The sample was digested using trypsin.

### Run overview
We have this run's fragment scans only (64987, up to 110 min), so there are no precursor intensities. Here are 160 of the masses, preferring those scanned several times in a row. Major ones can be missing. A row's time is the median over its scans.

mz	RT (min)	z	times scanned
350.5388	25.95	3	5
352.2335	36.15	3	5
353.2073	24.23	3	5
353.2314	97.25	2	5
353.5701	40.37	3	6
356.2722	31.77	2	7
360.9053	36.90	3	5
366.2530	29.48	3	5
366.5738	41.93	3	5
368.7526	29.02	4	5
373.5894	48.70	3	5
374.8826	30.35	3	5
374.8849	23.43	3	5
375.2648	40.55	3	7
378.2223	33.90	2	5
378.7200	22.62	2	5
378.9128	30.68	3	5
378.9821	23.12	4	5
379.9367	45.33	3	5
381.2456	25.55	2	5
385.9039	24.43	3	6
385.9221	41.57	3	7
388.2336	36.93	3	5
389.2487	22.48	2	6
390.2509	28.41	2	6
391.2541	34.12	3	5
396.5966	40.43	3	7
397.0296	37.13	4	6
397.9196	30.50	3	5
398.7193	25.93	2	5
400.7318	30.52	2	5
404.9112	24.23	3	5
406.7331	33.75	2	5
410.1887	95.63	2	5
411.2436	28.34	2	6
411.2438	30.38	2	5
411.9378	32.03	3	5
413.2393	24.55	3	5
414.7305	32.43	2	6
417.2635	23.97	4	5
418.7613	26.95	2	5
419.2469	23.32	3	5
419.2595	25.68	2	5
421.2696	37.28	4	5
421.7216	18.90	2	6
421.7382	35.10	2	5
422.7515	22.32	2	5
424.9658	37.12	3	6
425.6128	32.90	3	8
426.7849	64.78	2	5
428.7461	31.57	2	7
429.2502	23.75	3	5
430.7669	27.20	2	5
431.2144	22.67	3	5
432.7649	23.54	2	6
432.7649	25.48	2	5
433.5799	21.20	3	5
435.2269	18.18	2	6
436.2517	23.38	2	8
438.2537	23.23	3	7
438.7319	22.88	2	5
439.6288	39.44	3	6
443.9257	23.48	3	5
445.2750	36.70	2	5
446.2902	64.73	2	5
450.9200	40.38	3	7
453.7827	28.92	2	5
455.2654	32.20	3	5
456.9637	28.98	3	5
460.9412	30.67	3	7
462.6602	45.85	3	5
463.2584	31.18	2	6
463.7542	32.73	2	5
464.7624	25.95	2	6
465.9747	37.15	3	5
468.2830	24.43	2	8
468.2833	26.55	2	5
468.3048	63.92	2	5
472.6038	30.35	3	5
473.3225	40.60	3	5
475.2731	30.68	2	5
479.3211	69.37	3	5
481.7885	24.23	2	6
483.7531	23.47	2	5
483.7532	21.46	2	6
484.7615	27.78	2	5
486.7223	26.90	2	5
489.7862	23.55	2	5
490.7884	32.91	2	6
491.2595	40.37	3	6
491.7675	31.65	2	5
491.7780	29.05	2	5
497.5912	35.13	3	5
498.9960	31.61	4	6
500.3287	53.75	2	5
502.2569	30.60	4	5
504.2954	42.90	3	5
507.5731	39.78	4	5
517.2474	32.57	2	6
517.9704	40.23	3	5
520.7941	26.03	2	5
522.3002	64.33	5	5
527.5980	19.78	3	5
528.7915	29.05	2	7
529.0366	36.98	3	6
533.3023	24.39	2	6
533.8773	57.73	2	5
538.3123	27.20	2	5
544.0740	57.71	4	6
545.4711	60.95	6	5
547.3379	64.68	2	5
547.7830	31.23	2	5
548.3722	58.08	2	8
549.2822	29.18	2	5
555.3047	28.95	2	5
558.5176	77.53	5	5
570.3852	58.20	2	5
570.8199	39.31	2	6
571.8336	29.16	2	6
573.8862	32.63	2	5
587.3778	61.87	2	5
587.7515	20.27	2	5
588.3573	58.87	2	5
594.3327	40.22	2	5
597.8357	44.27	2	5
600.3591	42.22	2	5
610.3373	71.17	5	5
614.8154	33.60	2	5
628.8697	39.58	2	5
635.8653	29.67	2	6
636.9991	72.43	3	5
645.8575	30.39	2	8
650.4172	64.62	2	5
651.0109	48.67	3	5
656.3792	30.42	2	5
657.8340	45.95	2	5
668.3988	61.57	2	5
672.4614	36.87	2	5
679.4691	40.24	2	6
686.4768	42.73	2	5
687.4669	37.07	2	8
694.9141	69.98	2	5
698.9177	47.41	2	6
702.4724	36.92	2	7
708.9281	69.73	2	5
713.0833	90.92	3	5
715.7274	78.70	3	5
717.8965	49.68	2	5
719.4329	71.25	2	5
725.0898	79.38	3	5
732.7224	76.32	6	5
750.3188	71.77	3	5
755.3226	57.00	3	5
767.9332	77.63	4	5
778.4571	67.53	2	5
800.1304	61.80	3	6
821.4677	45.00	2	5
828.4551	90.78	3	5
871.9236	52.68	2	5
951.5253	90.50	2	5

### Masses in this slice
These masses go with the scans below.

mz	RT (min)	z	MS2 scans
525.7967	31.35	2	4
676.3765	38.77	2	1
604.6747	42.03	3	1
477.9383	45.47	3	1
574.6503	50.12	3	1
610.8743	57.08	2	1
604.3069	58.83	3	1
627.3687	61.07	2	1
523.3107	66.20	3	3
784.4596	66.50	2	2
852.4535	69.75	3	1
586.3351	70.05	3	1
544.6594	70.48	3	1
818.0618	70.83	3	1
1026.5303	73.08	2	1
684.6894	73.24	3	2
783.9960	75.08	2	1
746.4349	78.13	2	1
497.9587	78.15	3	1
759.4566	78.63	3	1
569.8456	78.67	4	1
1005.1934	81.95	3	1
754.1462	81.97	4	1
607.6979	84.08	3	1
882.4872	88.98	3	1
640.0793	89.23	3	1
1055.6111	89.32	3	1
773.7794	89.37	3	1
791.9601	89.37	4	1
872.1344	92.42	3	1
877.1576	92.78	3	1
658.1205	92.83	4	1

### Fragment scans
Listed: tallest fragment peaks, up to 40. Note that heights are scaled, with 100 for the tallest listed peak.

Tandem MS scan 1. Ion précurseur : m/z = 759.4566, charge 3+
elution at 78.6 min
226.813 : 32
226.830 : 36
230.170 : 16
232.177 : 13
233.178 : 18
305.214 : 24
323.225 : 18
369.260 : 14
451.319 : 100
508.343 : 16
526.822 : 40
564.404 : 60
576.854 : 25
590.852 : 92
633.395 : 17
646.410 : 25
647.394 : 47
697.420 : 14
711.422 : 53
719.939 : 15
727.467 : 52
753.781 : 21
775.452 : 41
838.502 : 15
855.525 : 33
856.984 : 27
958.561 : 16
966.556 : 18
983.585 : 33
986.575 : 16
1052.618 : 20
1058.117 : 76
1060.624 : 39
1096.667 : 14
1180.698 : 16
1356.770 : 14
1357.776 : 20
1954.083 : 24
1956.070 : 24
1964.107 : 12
What it could be:
1. [+304.2071]-K[+304.2071]WEQIQQYLK[+304.2071] - 0.99
Ions assigned:
y(1) 451.32
b(4)^2 590.85
y(2) 564.40
b(6)^2 711.42
y(3) 727.47
b(5)^2 647.39
b(7)^2 775.45
b(3)^2 526.82
y(5) 983.59
y(4) 855.53
b(8)^2 856.98
tag ion 305.21
parent-NH3^3 753.78
y(5)-NH3 966.56
b(4) 1180.70
y(4)-NH3 838.50
y(6) 1096.67
b(1)^2 369.26

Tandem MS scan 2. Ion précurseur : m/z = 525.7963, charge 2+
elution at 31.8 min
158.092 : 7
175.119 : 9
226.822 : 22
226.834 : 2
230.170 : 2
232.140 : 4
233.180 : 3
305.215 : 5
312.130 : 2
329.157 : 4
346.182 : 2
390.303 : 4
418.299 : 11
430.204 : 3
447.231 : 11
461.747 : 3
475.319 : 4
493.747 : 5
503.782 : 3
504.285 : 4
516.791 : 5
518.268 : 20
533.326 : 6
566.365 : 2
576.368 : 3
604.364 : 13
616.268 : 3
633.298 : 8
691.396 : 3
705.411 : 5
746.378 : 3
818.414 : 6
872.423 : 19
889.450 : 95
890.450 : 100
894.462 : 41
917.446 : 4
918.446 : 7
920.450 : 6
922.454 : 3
What it could be:
1. [+304.2071]-IGETNGR - 0.95
Ions assigned:
b(3) 604.36
b(1) 418.30
y(4) 447.23
y(1) 175.12
y(6) 633.30
y(1)-NH3 158.09
b(4) 705.41
tag ion 305.22
parent-H2O^2 516.79
y(3)-NH3 329.16
b(2) 475.32
y(2) 232.14
a(1) 390.30
y(6)-NH3 616.27
y(4)-NH3 430.20
a(3) 576.37
y(3) 346.18

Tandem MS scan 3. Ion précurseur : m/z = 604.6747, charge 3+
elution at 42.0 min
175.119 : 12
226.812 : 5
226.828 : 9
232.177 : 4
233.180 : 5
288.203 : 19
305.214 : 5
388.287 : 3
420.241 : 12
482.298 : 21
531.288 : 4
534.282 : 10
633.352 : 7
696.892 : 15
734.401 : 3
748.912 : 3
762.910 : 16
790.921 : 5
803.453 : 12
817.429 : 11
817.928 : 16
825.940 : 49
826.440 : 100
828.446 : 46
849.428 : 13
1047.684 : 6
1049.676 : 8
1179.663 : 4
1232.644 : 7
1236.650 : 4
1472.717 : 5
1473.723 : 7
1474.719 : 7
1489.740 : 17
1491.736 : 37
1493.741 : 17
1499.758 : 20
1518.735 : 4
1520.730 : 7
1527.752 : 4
What it could be:
1. [+304.2071]-DNVTDK[+304.2071]NELR - 0.99
Ions assigned:
y(5)^2 482.30
y(2) 288.20
b(8)^2 762.91
y(9)^2 696.89
b(5) 849.43
b(1) 420.24
y(1) 175.12
b(2) 534.28
b(3) 633.35
tag ion 305.21
y(7) 1179.66
y(4) 531.29
b(4) 734.40

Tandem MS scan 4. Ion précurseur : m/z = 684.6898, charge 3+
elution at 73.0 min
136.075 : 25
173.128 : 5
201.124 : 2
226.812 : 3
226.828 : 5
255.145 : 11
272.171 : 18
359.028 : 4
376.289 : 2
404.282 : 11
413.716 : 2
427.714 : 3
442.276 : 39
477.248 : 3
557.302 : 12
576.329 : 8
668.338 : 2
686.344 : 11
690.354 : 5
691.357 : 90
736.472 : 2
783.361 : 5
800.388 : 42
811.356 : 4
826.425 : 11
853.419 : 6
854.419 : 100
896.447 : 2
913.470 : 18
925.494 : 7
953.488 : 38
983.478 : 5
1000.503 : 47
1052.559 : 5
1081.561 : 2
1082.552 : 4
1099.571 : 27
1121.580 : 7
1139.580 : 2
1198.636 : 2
What it could be:
1. [+304.2071]-VGDDYVVSLNEDGLPR - 0.99
Ions assigned:
b(5) 854.42
b(4) 691.36
y(9) 1000.50
y(7) 800.39
y(4) 442.28
b(6) 953.49
y(10) 1099.57
immonium Y 136.08
y(8) 913.47
y(2) 272.17
y(5) 557.30
y(2)-NH3 255.15
a(5) 826.43
b(1) 404.28
y(6) 686.34
b(3) 576.33
b(8)-H2O 1121.58
a(6) 925.49
b(7) 1052.56
internal-SL-CO 173.13
y(9)-NH3 983.48
y(7)-NH3 783.36
y(10)-NH3 1082.55
y(6)-H2O 668.34
b(8) 1139.58
y(10)-H2O 1081.56
internal-SL 201.12
y(11) 1198.64
a(1) 376.29
y(8)-NH3 896.45

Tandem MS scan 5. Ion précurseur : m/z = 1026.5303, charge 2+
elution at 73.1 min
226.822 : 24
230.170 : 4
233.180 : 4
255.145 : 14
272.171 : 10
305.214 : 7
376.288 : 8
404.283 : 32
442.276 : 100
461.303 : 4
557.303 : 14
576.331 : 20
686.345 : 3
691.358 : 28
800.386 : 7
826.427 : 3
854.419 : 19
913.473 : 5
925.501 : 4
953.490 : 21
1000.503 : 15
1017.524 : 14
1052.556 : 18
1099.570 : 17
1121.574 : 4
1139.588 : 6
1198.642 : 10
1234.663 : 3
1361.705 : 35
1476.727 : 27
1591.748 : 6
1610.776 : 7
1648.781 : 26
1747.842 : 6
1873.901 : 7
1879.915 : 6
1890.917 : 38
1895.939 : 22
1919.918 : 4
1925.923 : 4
Same neutral mass as scan 4, in a different charge state and at about the same time. The peaks in common include that scan's y(4), y(5), y(6), y(7), y(8), y(9), y(10) and y(11).
What it could be:
1. [+304.2071]-VGDDYVVSLNEDGLPR - 0.99
Ions assigned:
y(4) 442.28
y(12) 1361.71
b(1) 404.28
b(4) 691.36
y(13) 1476.73
y(15) 1648.78
b(6) 953.49
b(3) 576.33
b(5) 854.42
b(7) 1052.56
y(10) 1099.57
y(9) 1000.50
y(2)-NH3 255.15
parent-H2O^2 1017.52
y(5) 557.30
y(2) 272.17
y(11) 1198.64
a(1) 376.29
tag ion 305.21
b(12) 1610.78
y(7) 800.39
b(8) 1139.59
y(14) 1591.75
y(8) 913.47
b(8)-H2O 1121.57
b(2) 461.30
a(5) 826.43
b(9)-H2O 1234.66
y(6) 686.35

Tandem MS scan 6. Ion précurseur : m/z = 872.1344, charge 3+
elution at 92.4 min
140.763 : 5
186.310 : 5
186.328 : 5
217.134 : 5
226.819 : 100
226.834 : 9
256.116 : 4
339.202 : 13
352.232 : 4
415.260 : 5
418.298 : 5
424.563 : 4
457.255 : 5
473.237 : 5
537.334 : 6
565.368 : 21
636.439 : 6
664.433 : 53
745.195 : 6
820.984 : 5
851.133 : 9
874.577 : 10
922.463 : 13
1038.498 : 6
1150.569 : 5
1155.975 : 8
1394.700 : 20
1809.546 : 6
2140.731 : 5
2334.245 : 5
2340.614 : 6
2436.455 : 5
What it could be:
1. [+304.2071]-LFVPLQAM[+15.9949]PFIDGTEVDFVR - 0.90
Ions assigned:
b(3) 664.43
b(2) 565.37
y(12) 1394.70
internal-PLQ 339.20
y(8) 922.46
b(5) 874.58
a(3) 636.44
b(1) 418.30
y(10) 1150.57
internal-PFID 473.24

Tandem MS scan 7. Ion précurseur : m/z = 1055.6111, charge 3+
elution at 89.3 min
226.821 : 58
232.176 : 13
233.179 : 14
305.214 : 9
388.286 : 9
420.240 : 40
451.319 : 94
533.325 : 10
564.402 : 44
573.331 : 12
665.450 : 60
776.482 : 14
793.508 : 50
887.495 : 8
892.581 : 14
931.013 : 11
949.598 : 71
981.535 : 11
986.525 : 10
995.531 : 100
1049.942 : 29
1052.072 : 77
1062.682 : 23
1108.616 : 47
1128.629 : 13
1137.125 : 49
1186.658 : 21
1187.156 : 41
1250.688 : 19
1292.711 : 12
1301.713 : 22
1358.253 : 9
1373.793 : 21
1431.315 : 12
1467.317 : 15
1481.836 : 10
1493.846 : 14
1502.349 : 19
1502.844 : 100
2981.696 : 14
What it could be:
1. [+304.2071]-DIANTGLRPVMTLSSEIIGVQTLK[+304.2071] - 0.99
Ions assigned:
b(16)^2 995.53
y(1) 451.32
b(17)^2 1052.07
y(6) 949.60
y(3) 665.45
y(4) 793.51
b(19)^2 1137.13
b(18)^2 1108.62
y(2) 564.40
b(20)^2 iso1 1187.16
b(1) 420.24
parent-NH3^3 1049.94
y(7) 1062.68
b(20)^2 1186.66
b(21)^2 1250.69
y(5) 892.58
y(4)-NH3 776.48
b(8)-NH3 1128.63
b(8)^2 573.33
b(15)^2 931.01
b(16)-H2O^2 986.53
b(2) 533.33
tag ion 305.21
b(14)^2 887.50

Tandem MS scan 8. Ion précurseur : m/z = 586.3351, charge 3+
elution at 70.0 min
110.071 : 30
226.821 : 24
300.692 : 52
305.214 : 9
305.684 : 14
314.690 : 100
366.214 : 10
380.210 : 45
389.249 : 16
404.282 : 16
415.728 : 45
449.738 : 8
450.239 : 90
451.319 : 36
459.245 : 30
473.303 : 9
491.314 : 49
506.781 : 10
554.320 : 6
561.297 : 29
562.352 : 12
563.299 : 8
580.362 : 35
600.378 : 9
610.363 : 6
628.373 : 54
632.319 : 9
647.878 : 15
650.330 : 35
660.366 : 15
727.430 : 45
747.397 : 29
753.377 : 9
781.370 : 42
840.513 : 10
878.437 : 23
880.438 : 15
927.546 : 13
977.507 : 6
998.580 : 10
What it could be:
1. [+304.2071]-VSHMASLFEK[+304.2071] - 0.99
Ions assigned:
b(3)^2 314.69
b(6)-H2O^2 450.24
b(3) 628.37
b(2) 491.31
b(4)^2 380.21
y(3) 727.43
b(5)^2 415.73
y(1) 451.32
y(2) 580.36
b(6)^2 459.25
immonium H 110.07
b(1) 404.28
b(3)-H2O^2 305.68
y(5) 927.55
y(2)-H2O 562.35
y(4) 840.51
b(7)-H2O^2 506.78
y(6) 998.58
a(3) 600.38
tag ion 305.21
b(2)-H2O 473.30
b(3)-H2O 610.36
Probable co-eluting peptide: [+304.2071]-EESMVMSVGDTLR, 3+, precursor 586.63. Ions: y(3) 389.25, y(5) 561.30, b(2) 563.30, b(3) 650.33, y(6) 660.37, y(7) 747.40, b(4) 781.37, y(8) 878.44, b(5) 880.44, y(9) 977.51

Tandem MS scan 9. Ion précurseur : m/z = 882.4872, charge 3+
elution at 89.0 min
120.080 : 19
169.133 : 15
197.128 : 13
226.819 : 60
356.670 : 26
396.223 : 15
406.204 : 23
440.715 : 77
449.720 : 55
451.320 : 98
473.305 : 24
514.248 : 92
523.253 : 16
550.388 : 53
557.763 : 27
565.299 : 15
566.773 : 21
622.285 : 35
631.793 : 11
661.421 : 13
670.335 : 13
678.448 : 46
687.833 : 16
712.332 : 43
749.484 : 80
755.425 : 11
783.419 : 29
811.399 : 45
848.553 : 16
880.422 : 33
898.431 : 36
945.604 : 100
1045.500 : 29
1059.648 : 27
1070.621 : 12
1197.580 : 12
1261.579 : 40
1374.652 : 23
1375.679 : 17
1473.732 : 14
What it could be:
1. [+304.2071]-MEM[+15.9949]VSFSELVLNPVAQVK[+304.2071] - 0.90
2. [+304.2071]-M[+15.9949]EMVSFSELVLNPVAQVK[+304.2071] - 0.10
Localization is not certain.
Ions assigned for the leading candidate:
y(6) 945.60
y(1) 451.32
y(4) 749.48
y(2) 550.39
y(3) 678.45
b(4) 811.40
b(3) 712.33
b(8) 1261.58
b(5) 898.43
b(5)-H2O 880.42
b(6) 1045.50
y(7) 1059.65
y(6)^2 473.31
b(9) 1374.65
immonium F 120.08
y(5) 848.55
internal-PVAQ 396.22
b(2) 565.30
internal-PV-CO 169.13
b(10) 1473.73
y(3)-NH3 661.42
internal-PV 197.13
b(8)-CH4SO 1197.58

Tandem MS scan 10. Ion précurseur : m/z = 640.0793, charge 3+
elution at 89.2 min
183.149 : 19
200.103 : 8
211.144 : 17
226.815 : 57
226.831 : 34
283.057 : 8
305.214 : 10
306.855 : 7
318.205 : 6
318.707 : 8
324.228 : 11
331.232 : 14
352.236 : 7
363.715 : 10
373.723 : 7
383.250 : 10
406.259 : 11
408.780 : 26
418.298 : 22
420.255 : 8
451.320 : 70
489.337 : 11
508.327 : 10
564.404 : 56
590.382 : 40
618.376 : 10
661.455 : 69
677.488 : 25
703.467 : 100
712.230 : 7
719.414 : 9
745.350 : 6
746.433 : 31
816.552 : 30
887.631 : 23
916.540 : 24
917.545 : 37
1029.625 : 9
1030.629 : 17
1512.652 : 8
What it could be:
1. [+304.2071]-TLALLQAELPLK[+304.2071] - 0.99
Ions assigned:
b(4) 703.47
y(1) 451.32
y(3) 661.46
y(2) 564.40
b(3) 590.38
b(5) 816.55
internal-LP-CO 183.15
internal-LP 211.14
y(3)^2 331.23
b(1) 406.26
internal-LPL 324.23
tag ion 305.21
internal-QA 200.10
Probable co-eluting peptide: [+304.2071]-IAEQIGLPIIIK[+304.2071], 3+, precursor 639.42. Ions: b(2) 489.34, b(3) 618.38, y(3) 677.49, b(4) 746.43, b(6) 916.54, b(7) 1029.63

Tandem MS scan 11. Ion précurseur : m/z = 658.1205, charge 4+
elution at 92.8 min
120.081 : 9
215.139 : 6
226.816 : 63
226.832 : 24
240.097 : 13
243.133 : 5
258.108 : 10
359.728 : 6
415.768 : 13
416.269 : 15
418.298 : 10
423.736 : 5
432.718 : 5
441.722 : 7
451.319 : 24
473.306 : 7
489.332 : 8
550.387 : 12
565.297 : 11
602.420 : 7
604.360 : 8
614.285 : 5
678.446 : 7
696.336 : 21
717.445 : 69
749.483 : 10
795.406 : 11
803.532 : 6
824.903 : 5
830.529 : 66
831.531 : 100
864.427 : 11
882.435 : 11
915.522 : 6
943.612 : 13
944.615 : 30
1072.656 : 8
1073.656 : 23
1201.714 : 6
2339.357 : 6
Compared with scan 9, this peptide measures about 15.99 Da lighter. The peaks in common include scan 9's b(2), y(1), y(2), y(3), y(4) and y(6)^2. Moved by the same mass: scan 9's b(3) to 696.34, b(4) to 795.41, b(5) to 882.44.
What it could be:
1. [+304.2071]-MEMVSFSELVLNPVAQVK[+304.2071] - 0.99
Ions assigned:
y(5)-NH3 831.53
y(1) 451.32
b(3) 696.34
y(5)-NH3^2 416.27
y(2) 550.39
b(4) 795.41
b(5)-H2O 864.43
b(5) 882.44
b(2) 565.30
y(4) 749.48
immonium F 120.08
y(3) 678.45
y(6)^2 473.31

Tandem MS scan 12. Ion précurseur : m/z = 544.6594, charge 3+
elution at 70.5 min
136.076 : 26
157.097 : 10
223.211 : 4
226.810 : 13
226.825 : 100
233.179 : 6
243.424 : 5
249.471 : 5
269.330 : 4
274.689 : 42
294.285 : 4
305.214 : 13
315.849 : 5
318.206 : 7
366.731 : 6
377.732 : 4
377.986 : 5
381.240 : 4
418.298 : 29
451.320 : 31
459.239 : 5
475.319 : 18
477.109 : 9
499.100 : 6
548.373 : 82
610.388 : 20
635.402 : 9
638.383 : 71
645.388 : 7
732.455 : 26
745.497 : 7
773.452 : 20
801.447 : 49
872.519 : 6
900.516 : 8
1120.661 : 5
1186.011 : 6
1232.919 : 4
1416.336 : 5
What it could be:
1. [+304.2071]-LGYYVPSPK[+304.2071] - 0.99
Ions assigned:
y(2) 548.37
b(3) 638.38
b(4) 801.45
y(2)^2 274.69
y(1) 451.32
b(1) 418.30
immonium Y 136.08
y(4) 732.46
a(4) 773.45
a(3) 610.39
b(2) 475.32
tag ion 305.21
y(3) 635.40
b(5) 900.52
y(3)^2 318.21
y(4)^2 366.73
a(5) 872.52

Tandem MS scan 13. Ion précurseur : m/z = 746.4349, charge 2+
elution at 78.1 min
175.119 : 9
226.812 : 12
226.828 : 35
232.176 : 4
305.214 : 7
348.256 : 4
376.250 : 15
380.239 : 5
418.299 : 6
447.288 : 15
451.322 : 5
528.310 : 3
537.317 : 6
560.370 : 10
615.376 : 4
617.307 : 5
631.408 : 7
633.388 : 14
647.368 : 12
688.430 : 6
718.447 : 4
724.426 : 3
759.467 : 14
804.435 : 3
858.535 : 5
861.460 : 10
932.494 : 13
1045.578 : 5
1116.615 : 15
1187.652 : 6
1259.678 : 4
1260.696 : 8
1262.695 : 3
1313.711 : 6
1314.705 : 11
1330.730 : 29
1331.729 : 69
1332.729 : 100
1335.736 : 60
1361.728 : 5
What it could be:
1. [+304.2071]-AALAGAVNTLMR - 0.99
Ions assigned:
b(2) 447.29
b(1) 376.25
y(11) 1116.62
b(6) 759.47
y(9) 932.49
y(8) 861.46
b(3) 560.37
y(1) 175.12
tag ion 305.21
b(4) 631.41
b(5) 688.43
y(5)-NH3 617.31
b(7) 858.54
y(10) 1045.58
a(1) 348.26
y(7) 804.44

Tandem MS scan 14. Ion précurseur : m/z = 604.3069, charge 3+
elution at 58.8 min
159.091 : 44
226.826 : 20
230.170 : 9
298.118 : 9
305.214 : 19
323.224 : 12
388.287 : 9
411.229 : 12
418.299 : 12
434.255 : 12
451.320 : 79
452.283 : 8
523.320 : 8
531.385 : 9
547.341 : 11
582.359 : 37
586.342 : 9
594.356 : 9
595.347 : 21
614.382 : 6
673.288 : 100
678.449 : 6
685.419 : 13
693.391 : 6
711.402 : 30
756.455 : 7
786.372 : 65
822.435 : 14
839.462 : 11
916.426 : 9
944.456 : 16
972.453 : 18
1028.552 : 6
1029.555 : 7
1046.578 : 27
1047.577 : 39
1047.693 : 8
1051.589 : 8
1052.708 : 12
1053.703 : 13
What it could be:
1. TREGNDLWQEMK[+304.2071] - 0.99
Ions assigned:
b(6) 673.29
y(1) 451.32
b(7) 786.37
immonium W 159.09
y(2) 582.36
y(3) 711.40
tag ion 305.21
b(8) 972.45
a(8) 944.46
y(4)-NH3 822.44
y(4)-H2O^2 411.23
y(4) 839.46
y(3)-H2O 693.39

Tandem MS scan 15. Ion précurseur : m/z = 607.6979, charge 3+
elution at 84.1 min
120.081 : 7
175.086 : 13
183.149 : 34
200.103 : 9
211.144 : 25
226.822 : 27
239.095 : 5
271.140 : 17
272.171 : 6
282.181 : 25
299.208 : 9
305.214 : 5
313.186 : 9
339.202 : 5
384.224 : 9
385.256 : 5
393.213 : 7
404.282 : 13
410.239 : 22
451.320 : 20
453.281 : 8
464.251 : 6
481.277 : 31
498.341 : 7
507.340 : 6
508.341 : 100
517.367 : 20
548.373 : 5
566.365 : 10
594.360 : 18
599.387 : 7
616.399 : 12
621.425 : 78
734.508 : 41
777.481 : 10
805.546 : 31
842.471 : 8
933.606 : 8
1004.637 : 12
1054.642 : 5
What it could be:
1. [+304.2071]-TPLFTTSSAIIIPR - 0.90
Ions assigned:
b(3) 616.40
y(4) 498.34
immonium F 120.08
y(2) 272.17
y(3) 385.26
tag ion 305.21

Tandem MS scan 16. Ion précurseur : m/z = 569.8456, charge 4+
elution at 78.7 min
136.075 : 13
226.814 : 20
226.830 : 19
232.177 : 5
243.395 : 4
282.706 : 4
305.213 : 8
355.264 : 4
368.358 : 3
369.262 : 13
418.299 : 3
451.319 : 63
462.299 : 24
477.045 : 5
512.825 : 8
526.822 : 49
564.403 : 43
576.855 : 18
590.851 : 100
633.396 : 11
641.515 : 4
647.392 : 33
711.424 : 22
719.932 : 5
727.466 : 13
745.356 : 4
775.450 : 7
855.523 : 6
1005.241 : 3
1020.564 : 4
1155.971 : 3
The same neutral mass as scan 1, at another charge and at about the same time. Shared peaks include that scan's b(4)^2, b(5)^2, b(6)^2, b(7)^2, y(1), y(2), y(3) and y(4).
What it could be:
1. [+304.2071]-K[+304.2071]WEQIQQYLK[+304.2071] - 0.99
Ions assigned:
b(4)^2 590.85
y(1) 451.32
b(3)^2 526.82
y(2) 564.40
b(5)^2 647.39
b(2)^2 462.30
b(6)^2 711.42
y(3) 727.47
b(1)^2 369.26
immonium Y 136.08
tag ion 305.21
b(7)^2 775.45
y(4) 855.52
y(2)^2 282.71

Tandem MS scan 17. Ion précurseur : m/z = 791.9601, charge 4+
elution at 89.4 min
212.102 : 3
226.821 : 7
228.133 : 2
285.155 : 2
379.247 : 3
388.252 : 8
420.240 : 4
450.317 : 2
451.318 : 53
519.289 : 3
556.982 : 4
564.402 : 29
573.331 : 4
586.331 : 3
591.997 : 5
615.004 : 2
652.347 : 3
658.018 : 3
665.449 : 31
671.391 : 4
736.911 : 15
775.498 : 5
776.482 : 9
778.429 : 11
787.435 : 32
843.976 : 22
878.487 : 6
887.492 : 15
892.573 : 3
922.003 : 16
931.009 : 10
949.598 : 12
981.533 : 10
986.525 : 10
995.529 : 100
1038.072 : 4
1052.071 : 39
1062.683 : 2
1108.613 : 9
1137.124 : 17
Same neutral mass as scan 7, at another charge and at about the same time. The peaks in common include that scan's b(18)^2, b(19)^2, y(1), y(2), y(3), y(5), y(6) and y(7).
What it could be:
1. [+304.2071]-DIANTGLRPVMTLSSEIIGVQTLK[+304.2071] - 0.99
Ions assigned:
b(16)^2 995.53
y(1) 451.32
b(17)^2 1052.07
b(12)^2 787.44
y(3) 665.45
y(2) 564.40
b(13)^2 843.98
b(19)^2 1137.12
b(15)-H2O^2 922.00
b(11)^2 736.91
b(14)^2 887.49
y(6) 949.60
b(12)-H2O^2 778.43
b(16)-H2O^2 986.53
b(15)^2 931.01
y(4)-NH3 776.48
b(18)^2 1108.61
y(4)-H2O^2 388.25
b(14)-H2O^2 878.49
y(4)-H2O 775.50
b(1) 420.24
b(10)^2 671.39
b(8)^2 573.33
y(5) 892.57
y(7) 1062.68
internal-VQ 228.13
internal-GVQ 285.16

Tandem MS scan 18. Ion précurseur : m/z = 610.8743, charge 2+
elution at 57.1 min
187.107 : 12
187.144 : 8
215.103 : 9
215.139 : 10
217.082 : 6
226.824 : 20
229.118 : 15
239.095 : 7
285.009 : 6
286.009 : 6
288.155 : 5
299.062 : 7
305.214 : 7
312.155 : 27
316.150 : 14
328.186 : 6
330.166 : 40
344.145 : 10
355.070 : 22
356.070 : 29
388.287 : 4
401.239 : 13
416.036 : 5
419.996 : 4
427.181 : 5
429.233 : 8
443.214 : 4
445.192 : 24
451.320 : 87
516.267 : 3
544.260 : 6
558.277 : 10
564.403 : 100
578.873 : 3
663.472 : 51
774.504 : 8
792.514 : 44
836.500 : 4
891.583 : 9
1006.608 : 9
What it could be:
1. ITDVEVLK[+304.2071] - 0.99
Ions assigned:
y(2) 564.40
y(1) 451.32
y(3) 663.47
y(4) 792.51
b(3) 330.17
b(3)-H2O 312.16
internal-TDVE 445.19
internal-VE 229.12
internal-TDV 316.15
a(4) 401.24
internal-DV-CO 187.11
internal-DVE 344.15
b(2) 215.14
b(5) 558.28
internal-DV 215.10
y(6) 1006.61
y(5) 891.58
y(4)-H2O 774.50
b(4) 429.23
a(2) 187.14
tag ion 305.21
internal-VEV 328.19
internal-TD 217.08
internal-DVEV 443.21

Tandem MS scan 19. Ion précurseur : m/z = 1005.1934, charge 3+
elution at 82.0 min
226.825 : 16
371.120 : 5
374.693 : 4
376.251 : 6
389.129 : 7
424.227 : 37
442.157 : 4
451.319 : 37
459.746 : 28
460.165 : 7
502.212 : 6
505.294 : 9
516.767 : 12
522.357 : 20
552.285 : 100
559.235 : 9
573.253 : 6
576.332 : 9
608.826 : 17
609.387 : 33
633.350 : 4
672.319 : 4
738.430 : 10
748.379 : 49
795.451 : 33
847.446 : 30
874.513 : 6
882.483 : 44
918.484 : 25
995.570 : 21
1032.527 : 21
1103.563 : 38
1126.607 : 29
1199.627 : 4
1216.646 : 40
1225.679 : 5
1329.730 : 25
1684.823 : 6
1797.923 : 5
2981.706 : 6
What it could be:
1. [+304.2071]-AEAGDVANAILDGTDAVMLSGESAK[+304.2071] - 0.99
Ions assigned:
b(5) 748.38
y(6) 882.48
b(10) 1216.65
b(9) 1103.56
y(1) 451.32
y(3) 609.39
y(5) 795.45
b(6) 847.45
y(8) 1126.61
b(7) 918.48
b(11) 1329.73
y(7) 995.57
b(8) 1032.53
y(2) 522.36
y(4) 738.43
b(3) 576.33
b(2) 505.29
internal-DGTD 389.13
y(14) 1684.82
b(1) 376.25
y(9) 1225.68
y(15) 1797.92
b(10)-NH3 1199.63
b(4) 633.35

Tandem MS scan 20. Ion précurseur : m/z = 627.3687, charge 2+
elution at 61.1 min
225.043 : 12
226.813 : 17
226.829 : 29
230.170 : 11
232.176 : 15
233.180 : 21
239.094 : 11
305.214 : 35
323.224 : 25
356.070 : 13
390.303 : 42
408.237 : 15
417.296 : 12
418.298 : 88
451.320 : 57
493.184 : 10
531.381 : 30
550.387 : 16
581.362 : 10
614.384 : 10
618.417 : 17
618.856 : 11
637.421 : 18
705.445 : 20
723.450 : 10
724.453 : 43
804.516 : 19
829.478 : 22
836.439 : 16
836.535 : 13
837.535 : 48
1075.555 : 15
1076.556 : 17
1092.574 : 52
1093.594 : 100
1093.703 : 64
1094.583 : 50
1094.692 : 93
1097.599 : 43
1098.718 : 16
What it could be:
1. [+304.2071]-IYFTHLR - 0.90
Ions assigned:
b(1) 418.30
a(1) 390.30
tag ion 305.21
b(4) 829.48
y(6) 836.44
y(3)-NH3 408.24
parent-NH3^2 618.86
b(2) 581.36

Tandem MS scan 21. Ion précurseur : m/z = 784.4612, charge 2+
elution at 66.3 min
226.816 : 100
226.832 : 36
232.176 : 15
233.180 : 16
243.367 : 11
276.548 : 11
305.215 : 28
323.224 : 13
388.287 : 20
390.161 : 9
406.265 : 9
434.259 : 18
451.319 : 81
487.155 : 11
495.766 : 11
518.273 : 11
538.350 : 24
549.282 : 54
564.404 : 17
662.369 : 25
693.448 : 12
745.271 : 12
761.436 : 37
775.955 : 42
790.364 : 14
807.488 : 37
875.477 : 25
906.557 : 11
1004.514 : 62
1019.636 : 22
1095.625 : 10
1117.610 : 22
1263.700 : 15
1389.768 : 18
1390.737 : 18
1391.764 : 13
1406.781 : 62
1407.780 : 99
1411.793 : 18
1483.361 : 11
What it could be:
1. [+304.2071]-EDLVNEIK[+304.2071] - 0.99
Ions assigned:
y(1) 451.32
b(6) 1004.51
b(2) 549.28
parent-NH3^2 775.96
y(4) 807.49
b(4) 761.44
tag ion 305.22
b(5) 875.48
b(3) 662.37
y(6) 1019.64
b(7) 1117.61
b(1) 434.26
y(2) 564.40
y(3) 693.45
y(5) 906.56
a(1) 406.27

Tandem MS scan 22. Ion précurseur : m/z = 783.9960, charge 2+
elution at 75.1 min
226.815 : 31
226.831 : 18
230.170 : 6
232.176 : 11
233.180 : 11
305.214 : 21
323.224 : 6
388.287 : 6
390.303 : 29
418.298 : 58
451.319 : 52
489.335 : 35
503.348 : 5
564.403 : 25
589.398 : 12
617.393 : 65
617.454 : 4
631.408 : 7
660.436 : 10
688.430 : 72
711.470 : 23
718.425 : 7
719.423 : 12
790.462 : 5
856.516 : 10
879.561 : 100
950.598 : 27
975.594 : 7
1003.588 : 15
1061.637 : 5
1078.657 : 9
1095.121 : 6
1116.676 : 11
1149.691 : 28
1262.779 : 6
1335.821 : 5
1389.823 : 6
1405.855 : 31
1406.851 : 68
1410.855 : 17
What it could be:
1. [+304.2071]-IAQAPAFLK[+304.2071] - 0.99
Ions assigned:
y(5) 879.56
b(4) 688.43
b(3) 617.39
b(1) 418.30
y(1) 451.32
b(2) 489.34
a(1) 390.30
y(8) 1149.69
y(6) 950.60
y(2) 564.40
y(3) 711.47
tag ion 305.21
b(7) 1003.59
a(3) 589.40
b(8) 1116.68
b(6) 856.52
a(4) 660.44
y(7) 1078.66
a(7) 975.59
y(7)-NH3 1061.64

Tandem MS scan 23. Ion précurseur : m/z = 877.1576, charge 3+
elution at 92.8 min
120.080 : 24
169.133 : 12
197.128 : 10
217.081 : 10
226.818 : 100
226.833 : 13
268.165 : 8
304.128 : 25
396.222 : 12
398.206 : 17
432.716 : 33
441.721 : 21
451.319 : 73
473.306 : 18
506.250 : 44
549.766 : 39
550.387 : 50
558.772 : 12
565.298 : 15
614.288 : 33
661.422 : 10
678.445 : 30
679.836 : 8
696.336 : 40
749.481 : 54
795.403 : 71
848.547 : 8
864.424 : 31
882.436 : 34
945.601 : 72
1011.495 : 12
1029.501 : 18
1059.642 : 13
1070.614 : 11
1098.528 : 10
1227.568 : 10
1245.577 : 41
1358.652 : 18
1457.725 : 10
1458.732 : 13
Same neutral mass as scan 11, in a different charge state and at about the same time. Shared peaks include that scan's b(3), b(4), b(5), y(1), y(2), y(3), y(4) and y(6)^2.
What it could be:
1. [+304.2071]-MEMVSFSELVLNPVAQVK[+304.2071] - 0.99
Ions assigned:
y(1) 451.32
y(6) 945.60
b(4) 795.40
y(4) 749.48
y(2) 550.39
b(8) 1245.58
b(3) 696.34
b(5) 882.44
b(5)-H2O 864.42
y(3) 678.45
immonium F 120.08
b(6) 1029.50
b(9) 1358.65
y(6)^2 473.31
b(2) 565.30
b(10) iso1 1458.73
y(7) 1059.64
b(6)-H2O 1011.50
internal-PV-CO 169.13
internal-PVAQ 396.22
y(3)-NH3 661.42
b(8)-H2O 1227.57
b(7)-H2O 1098.53
internal-SE 217.08
internal-PV 197.13
b(10) 1457.73
internal-PVA 268.17
y(5) 848.55

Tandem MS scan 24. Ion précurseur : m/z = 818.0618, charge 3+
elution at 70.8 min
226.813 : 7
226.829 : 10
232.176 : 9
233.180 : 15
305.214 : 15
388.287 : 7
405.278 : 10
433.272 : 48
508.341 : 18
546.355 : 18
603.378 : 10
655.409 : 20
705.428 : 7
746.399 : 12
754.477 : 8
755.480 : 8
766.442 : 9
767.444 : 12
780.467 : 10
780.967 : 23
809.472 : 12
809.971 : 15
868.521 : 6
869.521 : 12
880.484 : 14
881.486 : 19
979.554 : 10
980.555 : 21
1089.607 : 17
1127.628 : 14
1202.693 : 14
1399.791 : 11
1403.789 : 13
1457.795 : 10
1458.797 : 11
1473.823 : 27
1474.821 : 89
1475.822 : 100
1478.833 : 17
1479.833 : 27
What it could be:
1. [+304.2071]-ASPADMTLEWQESGVEGANR - 0.60
Ions assigned:
tag ion 305.21
b(5) 746.40

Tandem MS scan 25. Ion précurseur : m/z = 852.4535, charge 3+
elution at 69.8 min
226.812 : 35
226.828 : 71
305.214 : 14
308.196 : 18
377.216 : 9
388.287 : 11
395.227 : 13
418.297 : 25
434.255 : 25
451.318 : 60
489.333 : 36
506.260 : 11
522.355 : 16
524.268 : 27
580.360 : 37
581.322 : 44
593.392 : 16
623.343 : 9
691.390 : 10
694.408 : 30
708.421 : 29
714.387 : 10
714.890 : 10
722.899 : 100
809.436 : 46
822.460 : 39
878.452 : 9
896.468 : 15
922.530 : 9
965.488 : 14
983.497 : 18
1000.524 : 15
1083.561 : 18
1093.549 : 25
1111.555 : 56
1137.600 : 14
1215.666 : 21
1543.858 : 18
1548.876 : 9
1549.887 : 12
What it could be:
1. [+304.2071]-EFIDSSQPPLSEVNQEK[+304.2071] - 0.99
Ions assigned:
y(10)^2 722.90
y(1) 451.32
b(7) 1111.56
b(4) 809.44
b(2) 581.32
y(4) 822.46
y(2) 580.36
b(3) 694.41
y(3) 708.42
internal-PPLSE 524.27
b(1) 434.26
b(7)-H2O 1093.55
internal-PPL 308.20
a(7) 1083.56
b(6) 983.50
b(5) 896.47
tag ion 305.21
y(7) 1137.60
b(6)-H2O 965.49
internal-PPLS 395.23
y(10)-NH3^2 iso1 714.89
y(10)-NH3^2 714.39
y(3)-NH3 691.39
b(5)-H2O 878.45

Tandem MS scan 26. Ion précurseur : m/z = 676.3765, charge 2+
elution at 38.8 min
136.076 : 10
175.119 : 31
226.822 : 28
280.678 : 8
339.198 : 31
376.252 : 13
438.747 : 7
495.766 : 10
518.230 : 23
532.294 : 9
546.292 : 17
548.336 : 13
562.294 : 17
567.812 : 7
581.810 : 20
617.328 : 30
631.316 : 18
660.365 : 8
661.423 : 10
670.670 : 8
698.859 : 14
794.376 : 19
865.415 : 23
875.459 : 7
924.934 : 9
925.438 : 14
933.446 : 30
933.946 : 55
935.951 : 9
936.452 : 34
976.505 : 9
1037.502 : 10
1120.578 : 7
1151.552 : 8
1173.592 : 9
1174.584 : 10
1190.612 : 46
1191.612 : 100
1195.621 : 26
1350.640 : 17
What it could be:
1. [+304.2071]-ATAIESTAQR - 0.90
Ions assigned:
y(1) 175.12
y(5) 562.29
b(3) 548.34
b(1) 376.25
b(4) 661.42
y(9) 976.51
y(8) 875.46
Probable co-eluting peptide: [+304.2071]-RTDAQNTAAYIGNGDR, 3+, precursor 676.35. Ions: y(5) 518.23, y(6) 631.32, y(7) 794.38, y(8) 865.42, y(9) 936.45, y(10) 1037.50, y(13) 1350.64

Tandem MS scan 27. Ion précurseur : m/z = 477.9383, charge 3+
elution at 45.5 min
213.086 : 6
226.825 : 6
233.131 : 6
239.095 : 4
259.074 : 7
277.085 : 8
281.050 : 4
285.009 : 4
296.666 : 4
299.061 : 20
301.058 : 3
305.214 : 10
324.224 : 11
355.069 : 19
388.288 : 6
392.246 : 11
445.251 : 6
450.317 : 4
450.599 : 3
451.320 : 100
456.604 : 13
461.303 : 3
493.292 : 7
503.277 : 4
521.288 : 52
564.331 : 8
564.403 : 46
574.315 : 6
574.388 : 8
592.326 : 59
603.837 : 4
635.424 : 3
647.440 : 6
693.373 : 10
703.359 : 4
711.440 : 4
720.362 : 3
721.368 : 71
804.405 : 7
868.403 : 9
What it could be:
1. [+304.2071]-SEAEM[+15.9949]LK[+304.2071] - 0.99
Ions assigned:
y(1) 451.32
b(4) 721.37
b(3) 592.33
b(2) 521.29
y(2) 564.40
parent-CH4SO^3 456.60
b(1) 392.25
tag ion 305.21
a(4) 693.37
b(5) 868.40
internal-EM[+15.9949] 277.09
a(3) 564.33
b(5)-CH4SO 804.41
a(2) 493.29
internal-EM[+15.9949]-H2O 259.07
b(3)-H2O 574.32
y(3)-CH4SO 647.44
b(2)-H2O 503.28
b(4)-H2O 703.36
y(3) 711.44

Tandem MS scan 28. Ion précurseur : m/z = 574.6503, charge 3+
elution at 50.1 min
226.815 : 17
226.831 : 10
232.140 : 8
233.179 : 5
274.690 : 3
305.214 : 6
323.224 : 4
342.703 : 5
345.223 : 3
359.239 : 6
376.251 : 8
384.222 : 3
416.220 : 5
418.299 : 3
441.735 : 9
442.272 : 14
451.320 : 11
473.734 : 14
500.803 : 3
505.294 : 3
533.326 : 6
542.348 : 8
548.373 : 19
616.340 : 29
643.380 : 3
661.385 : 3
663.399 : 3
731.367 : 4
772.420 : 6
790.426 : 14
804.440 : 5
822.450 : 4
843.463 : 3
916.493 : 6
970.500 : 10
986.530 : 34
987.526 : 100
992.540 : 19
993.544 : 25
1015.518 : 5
What it could be:
1. [+304.2071]-HLEM[+15.9949]DIDPK[+304.2071] - 0.99
Ions assigned:
y(2) 548.37
b(5)^2 473.73
b(1) 442.27
y(1) 451.32
tag ion 305.21
b(3)^2 342.70
b(4)^2 416.22
y(3) 663.40
y(2)^2 274.69

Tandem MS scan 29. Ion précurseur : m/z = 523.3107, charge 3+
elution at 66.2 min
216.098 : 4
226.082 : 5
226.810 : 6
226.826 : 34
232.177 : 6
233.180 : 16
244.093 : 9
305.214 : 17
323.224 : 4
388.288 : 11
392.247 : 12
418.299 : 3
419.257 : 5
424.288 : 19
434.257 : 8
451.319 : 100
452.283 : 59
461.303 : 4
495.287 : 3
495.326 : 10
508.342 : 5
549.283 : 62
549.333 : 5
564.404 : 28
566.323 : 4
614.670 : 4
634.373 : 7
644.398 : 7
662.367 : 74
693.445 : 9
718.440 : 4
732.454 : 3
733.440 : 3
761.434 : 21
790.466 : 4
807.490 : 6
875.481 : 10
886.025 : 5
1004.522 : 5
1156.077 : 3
Same neutral mass as scan 21, at another charge and at about the same time. Recurring here: that scan's b(3), b(4), b(5), b(6), y(1), y(2), y(3) and y(4).
What it could be:
1. [+304.2071]-EDLVNEIK[+304.2071] - 0.99
Ions assigned:
y(1) 451.32
b(3) 662.37
b(2) 549.28
y(2) 564.40
b(4) 761.43
tag ion 305.21
b(5) 875.48
y(3) 693.45
internal-NE 244.09
b(1) 434.26
a(3) 634.37
y(4) 807.49
b(6) 1004.52
internal-NE-H2O 226.08
internal-NE-CO 216.10
y(4)-NH3 790.47
a(4) 733.44

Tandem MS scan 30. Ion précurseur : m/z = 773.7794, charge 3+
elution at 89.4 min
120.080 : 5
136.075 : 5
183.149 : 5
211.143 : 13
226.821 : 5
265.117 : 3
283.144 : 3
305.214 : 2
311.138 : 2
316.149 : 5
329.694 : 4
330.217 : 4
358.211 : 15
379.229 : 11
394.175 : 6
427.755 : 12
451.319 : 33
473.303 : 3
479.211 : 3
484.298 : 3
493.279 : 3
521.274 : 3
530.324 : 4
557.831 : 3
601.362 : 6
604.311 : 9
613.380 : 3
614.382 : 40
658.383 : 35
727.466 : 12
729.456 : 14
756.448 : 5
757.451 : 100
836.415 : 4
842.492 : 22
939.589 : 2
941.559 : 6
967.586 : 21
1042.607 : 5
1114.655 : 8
What it could be:
1. [+304.2071]-PAGAGVPLFYTVDLYK[+304.2071] - 0.99
Ions assigned:
b(6) 757.45
y(2) 614.38
b(5) 658.38
y(1) 451.32
y(4) 842.49
b(8) 967.59
internal-PLF 358.21
a(6) 729.46
internal-PL 211.14
y(3) 727.47
b(9) 1114.66
y(5) 941.56
b(4) 601.36
immonium F 120.08
y(6) 1042.61
immonium Y 136.08
internal-PL-CO 183.15
internal-TVD 316.15
b(3) 530.32
b(2) 473.30
internal-YTVD 479.21
internal-YT 265.12
internal-PLFY 521.27
internal-FY-CO 283.14
internal-FY 311.14
tag ion 305.21
a(8) 939.59

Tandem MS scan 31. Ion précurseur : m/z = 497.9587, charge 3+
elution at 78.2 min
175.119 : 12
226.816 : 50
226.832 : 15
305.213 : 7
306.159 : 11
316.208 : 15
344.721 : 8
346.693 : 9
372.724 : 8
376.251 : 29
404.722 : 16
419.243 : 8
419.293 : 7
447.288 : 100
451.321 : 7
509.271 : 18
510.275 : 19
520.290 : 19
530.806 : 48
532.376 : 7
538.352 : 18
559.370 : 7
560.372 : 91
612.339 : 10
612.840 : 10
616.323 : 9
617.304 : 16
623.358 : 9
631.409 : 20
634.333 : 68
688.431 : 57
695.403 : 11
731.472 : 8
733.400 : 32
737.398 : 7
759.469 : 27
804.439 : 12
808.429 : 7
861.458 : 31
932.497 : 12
The same neutral mass as scan 13, in a different charge state and at about the same time. The peaks in common include that scan's b(3), b(4), b(5), b(6), y(1), y(7), y(8) and y(9).
What it could be:
1. [+304.2071]-AALAGAVNTLMR - 0.99
Ions assigned:
b(2) 447.29
b(3) 560.37
y(5) 634.33
b(5) 688.43
y(6) 733.40
y(8) 861.46
b(1) 376.25
b(6) 759.47
b(4) 631.41
y(4) 520.29
y(5)-NH3 617.30
y(1) 175.12
y(7) 804.44
y(9) 932.50
y(2) 306.16
y(5)-H2O 616.32
a(6) 731.47
y(3) 419.24
a(2) 419.29
a(3) 532.38
tag ion 305.21

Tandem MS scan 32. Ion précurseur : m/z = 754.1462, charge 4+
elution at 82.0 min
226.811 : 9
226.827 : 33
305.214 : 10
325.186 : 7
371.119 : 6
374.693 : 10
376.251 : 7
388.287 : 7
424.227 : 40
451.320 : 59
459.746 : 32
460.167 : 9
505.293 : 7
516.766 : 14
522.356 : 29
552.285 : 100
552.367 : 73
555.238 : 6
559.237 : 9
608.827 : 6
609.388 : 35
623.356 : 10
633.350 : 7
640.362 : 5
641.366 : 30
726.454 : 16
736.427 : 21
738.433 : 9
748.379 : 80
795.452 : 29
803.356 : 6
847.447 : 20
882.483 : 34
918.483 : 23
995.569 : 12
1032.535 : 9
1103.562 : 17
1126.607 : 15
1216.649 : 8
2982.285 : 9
Same neutral mass as scan 19, in a different charge state and at about the same time. Recurring here: that scan's y(1), y(2), y(3), y(4), y(5), y(6), y(7) and y(8).
What it could be:
1. [+304.2071]-AEAGDVANAILDGTDAVMLSGESAK[+304.2071] - 0.99
Ions assigned:
b(5) 748.38
y(1) 451.32
y(3) 609.39
y(6) 882.48
y(2) 522.36
y(5) 795.45
b(7) 918.48
b(6) 847.45
b(9) 1103.56
y(8) 1126.61
y(7) 995.57
tag ion 305.21
y(4) 738.43
b(8) 1032.54
b(10) 1216.65
b(2) 505.29
b(4) 633.35
b(1) 376.25

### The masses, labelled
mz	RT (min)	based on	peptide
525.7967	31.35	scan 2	[+304.2071]-IGETNGR
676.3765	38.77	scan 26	[+304.2071]-ATAIESTAQR
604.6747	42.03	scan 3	[+304.2071]-DNVTDK[+304.2071]NELR
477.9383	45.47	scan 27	[+304.2071]-SEAEM[+15.9949]LK[+304.2071]
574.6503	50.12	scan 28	[+304.2071]-HLEM[+15.9949]DIDPK[+304.2071]
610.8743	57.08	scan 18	ITDVEVLK[+304.2071]
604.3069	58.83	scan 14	TREGNDLWQEMK[+304.2071]
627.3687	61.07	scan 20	[+304.2071]-IYFTHLR
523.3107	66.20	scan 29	[+304.2071]-EDLVNEIK[+304.2071]
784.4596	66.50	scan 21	[+304.2071]-EDLVNEIK[+304.2071]
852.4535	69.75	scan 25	[+304.2071]-EFIDSSQPPLSEVNQEK[+304.2071]
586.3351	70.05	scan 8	[+304.2071]-VSHMASLFEK[+304.2071]
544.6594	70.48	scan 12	[+304.2071]-LGYYVPSPK[+304.2071]
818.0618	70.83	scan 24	[+304.2071]-ASPADMTLEWQESGVEGANR (uncertain)
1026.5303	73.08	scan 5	[+304.2071]-VGDDYVVSLNEDGLPR
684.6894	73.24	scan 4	[+304.2071]-VGDDYVVSLNEDGLPR
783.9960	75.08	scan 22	[+304.2071]-IAQAPAFLK[+304.2071]
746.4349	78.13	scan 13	[+304.2071]-AALAGAVNTLMR
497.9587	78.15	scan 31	[+304.2071]-AALAGAVNTLMR
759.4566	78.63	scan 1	[+304.2071]-K[+304.2071]WEQIQQYLK[+304.2071]
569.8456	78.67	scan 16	[+304.2071]-K[+304.2071]WEQIQQYLK[+304.2071]
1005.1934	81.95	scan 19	[+304.2071]-AEAGDVANAILDGTDAVMLSGESAK[+304.2071]
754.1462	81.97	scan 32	[+304.2071]-AEAGDVANAILDGTDAVMLSGESAK[+304.2071]
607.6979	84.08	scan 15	[+304.2071]-TPLFTTSSAIIIPR
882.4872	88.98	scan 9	[+304.2071]-MEM[+15.9949]VSFSELVLNPVAQVK[+304.2071] (site uncertain)
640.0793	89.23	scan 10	[+304.2071]-TLALLQAELPLK[+304.2071]
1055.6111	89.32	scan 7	[+304.2071]-DIANTGLRPVMTLSSEIIGVQTLK[+304.2071]
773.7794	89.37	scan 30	[+304.2071]-PAGAGVPLFYTVDLYK[+304.2071]
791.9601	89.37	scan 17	[+304.2071]-DIANTGLRPVMTLSSEIIGVQTLK[+304.2071]
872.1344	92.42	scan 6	[+304.2071]-LFVPLQAM[+15.9949]PFIDGTEVDFVR
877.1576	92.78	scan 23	[+304.2071]-MEMVSFSELVLNPVAQVK[+304.2071]
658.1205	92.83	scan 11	[+304.2071]-MEMVSFSELVLNPVAQVK[+304.2071]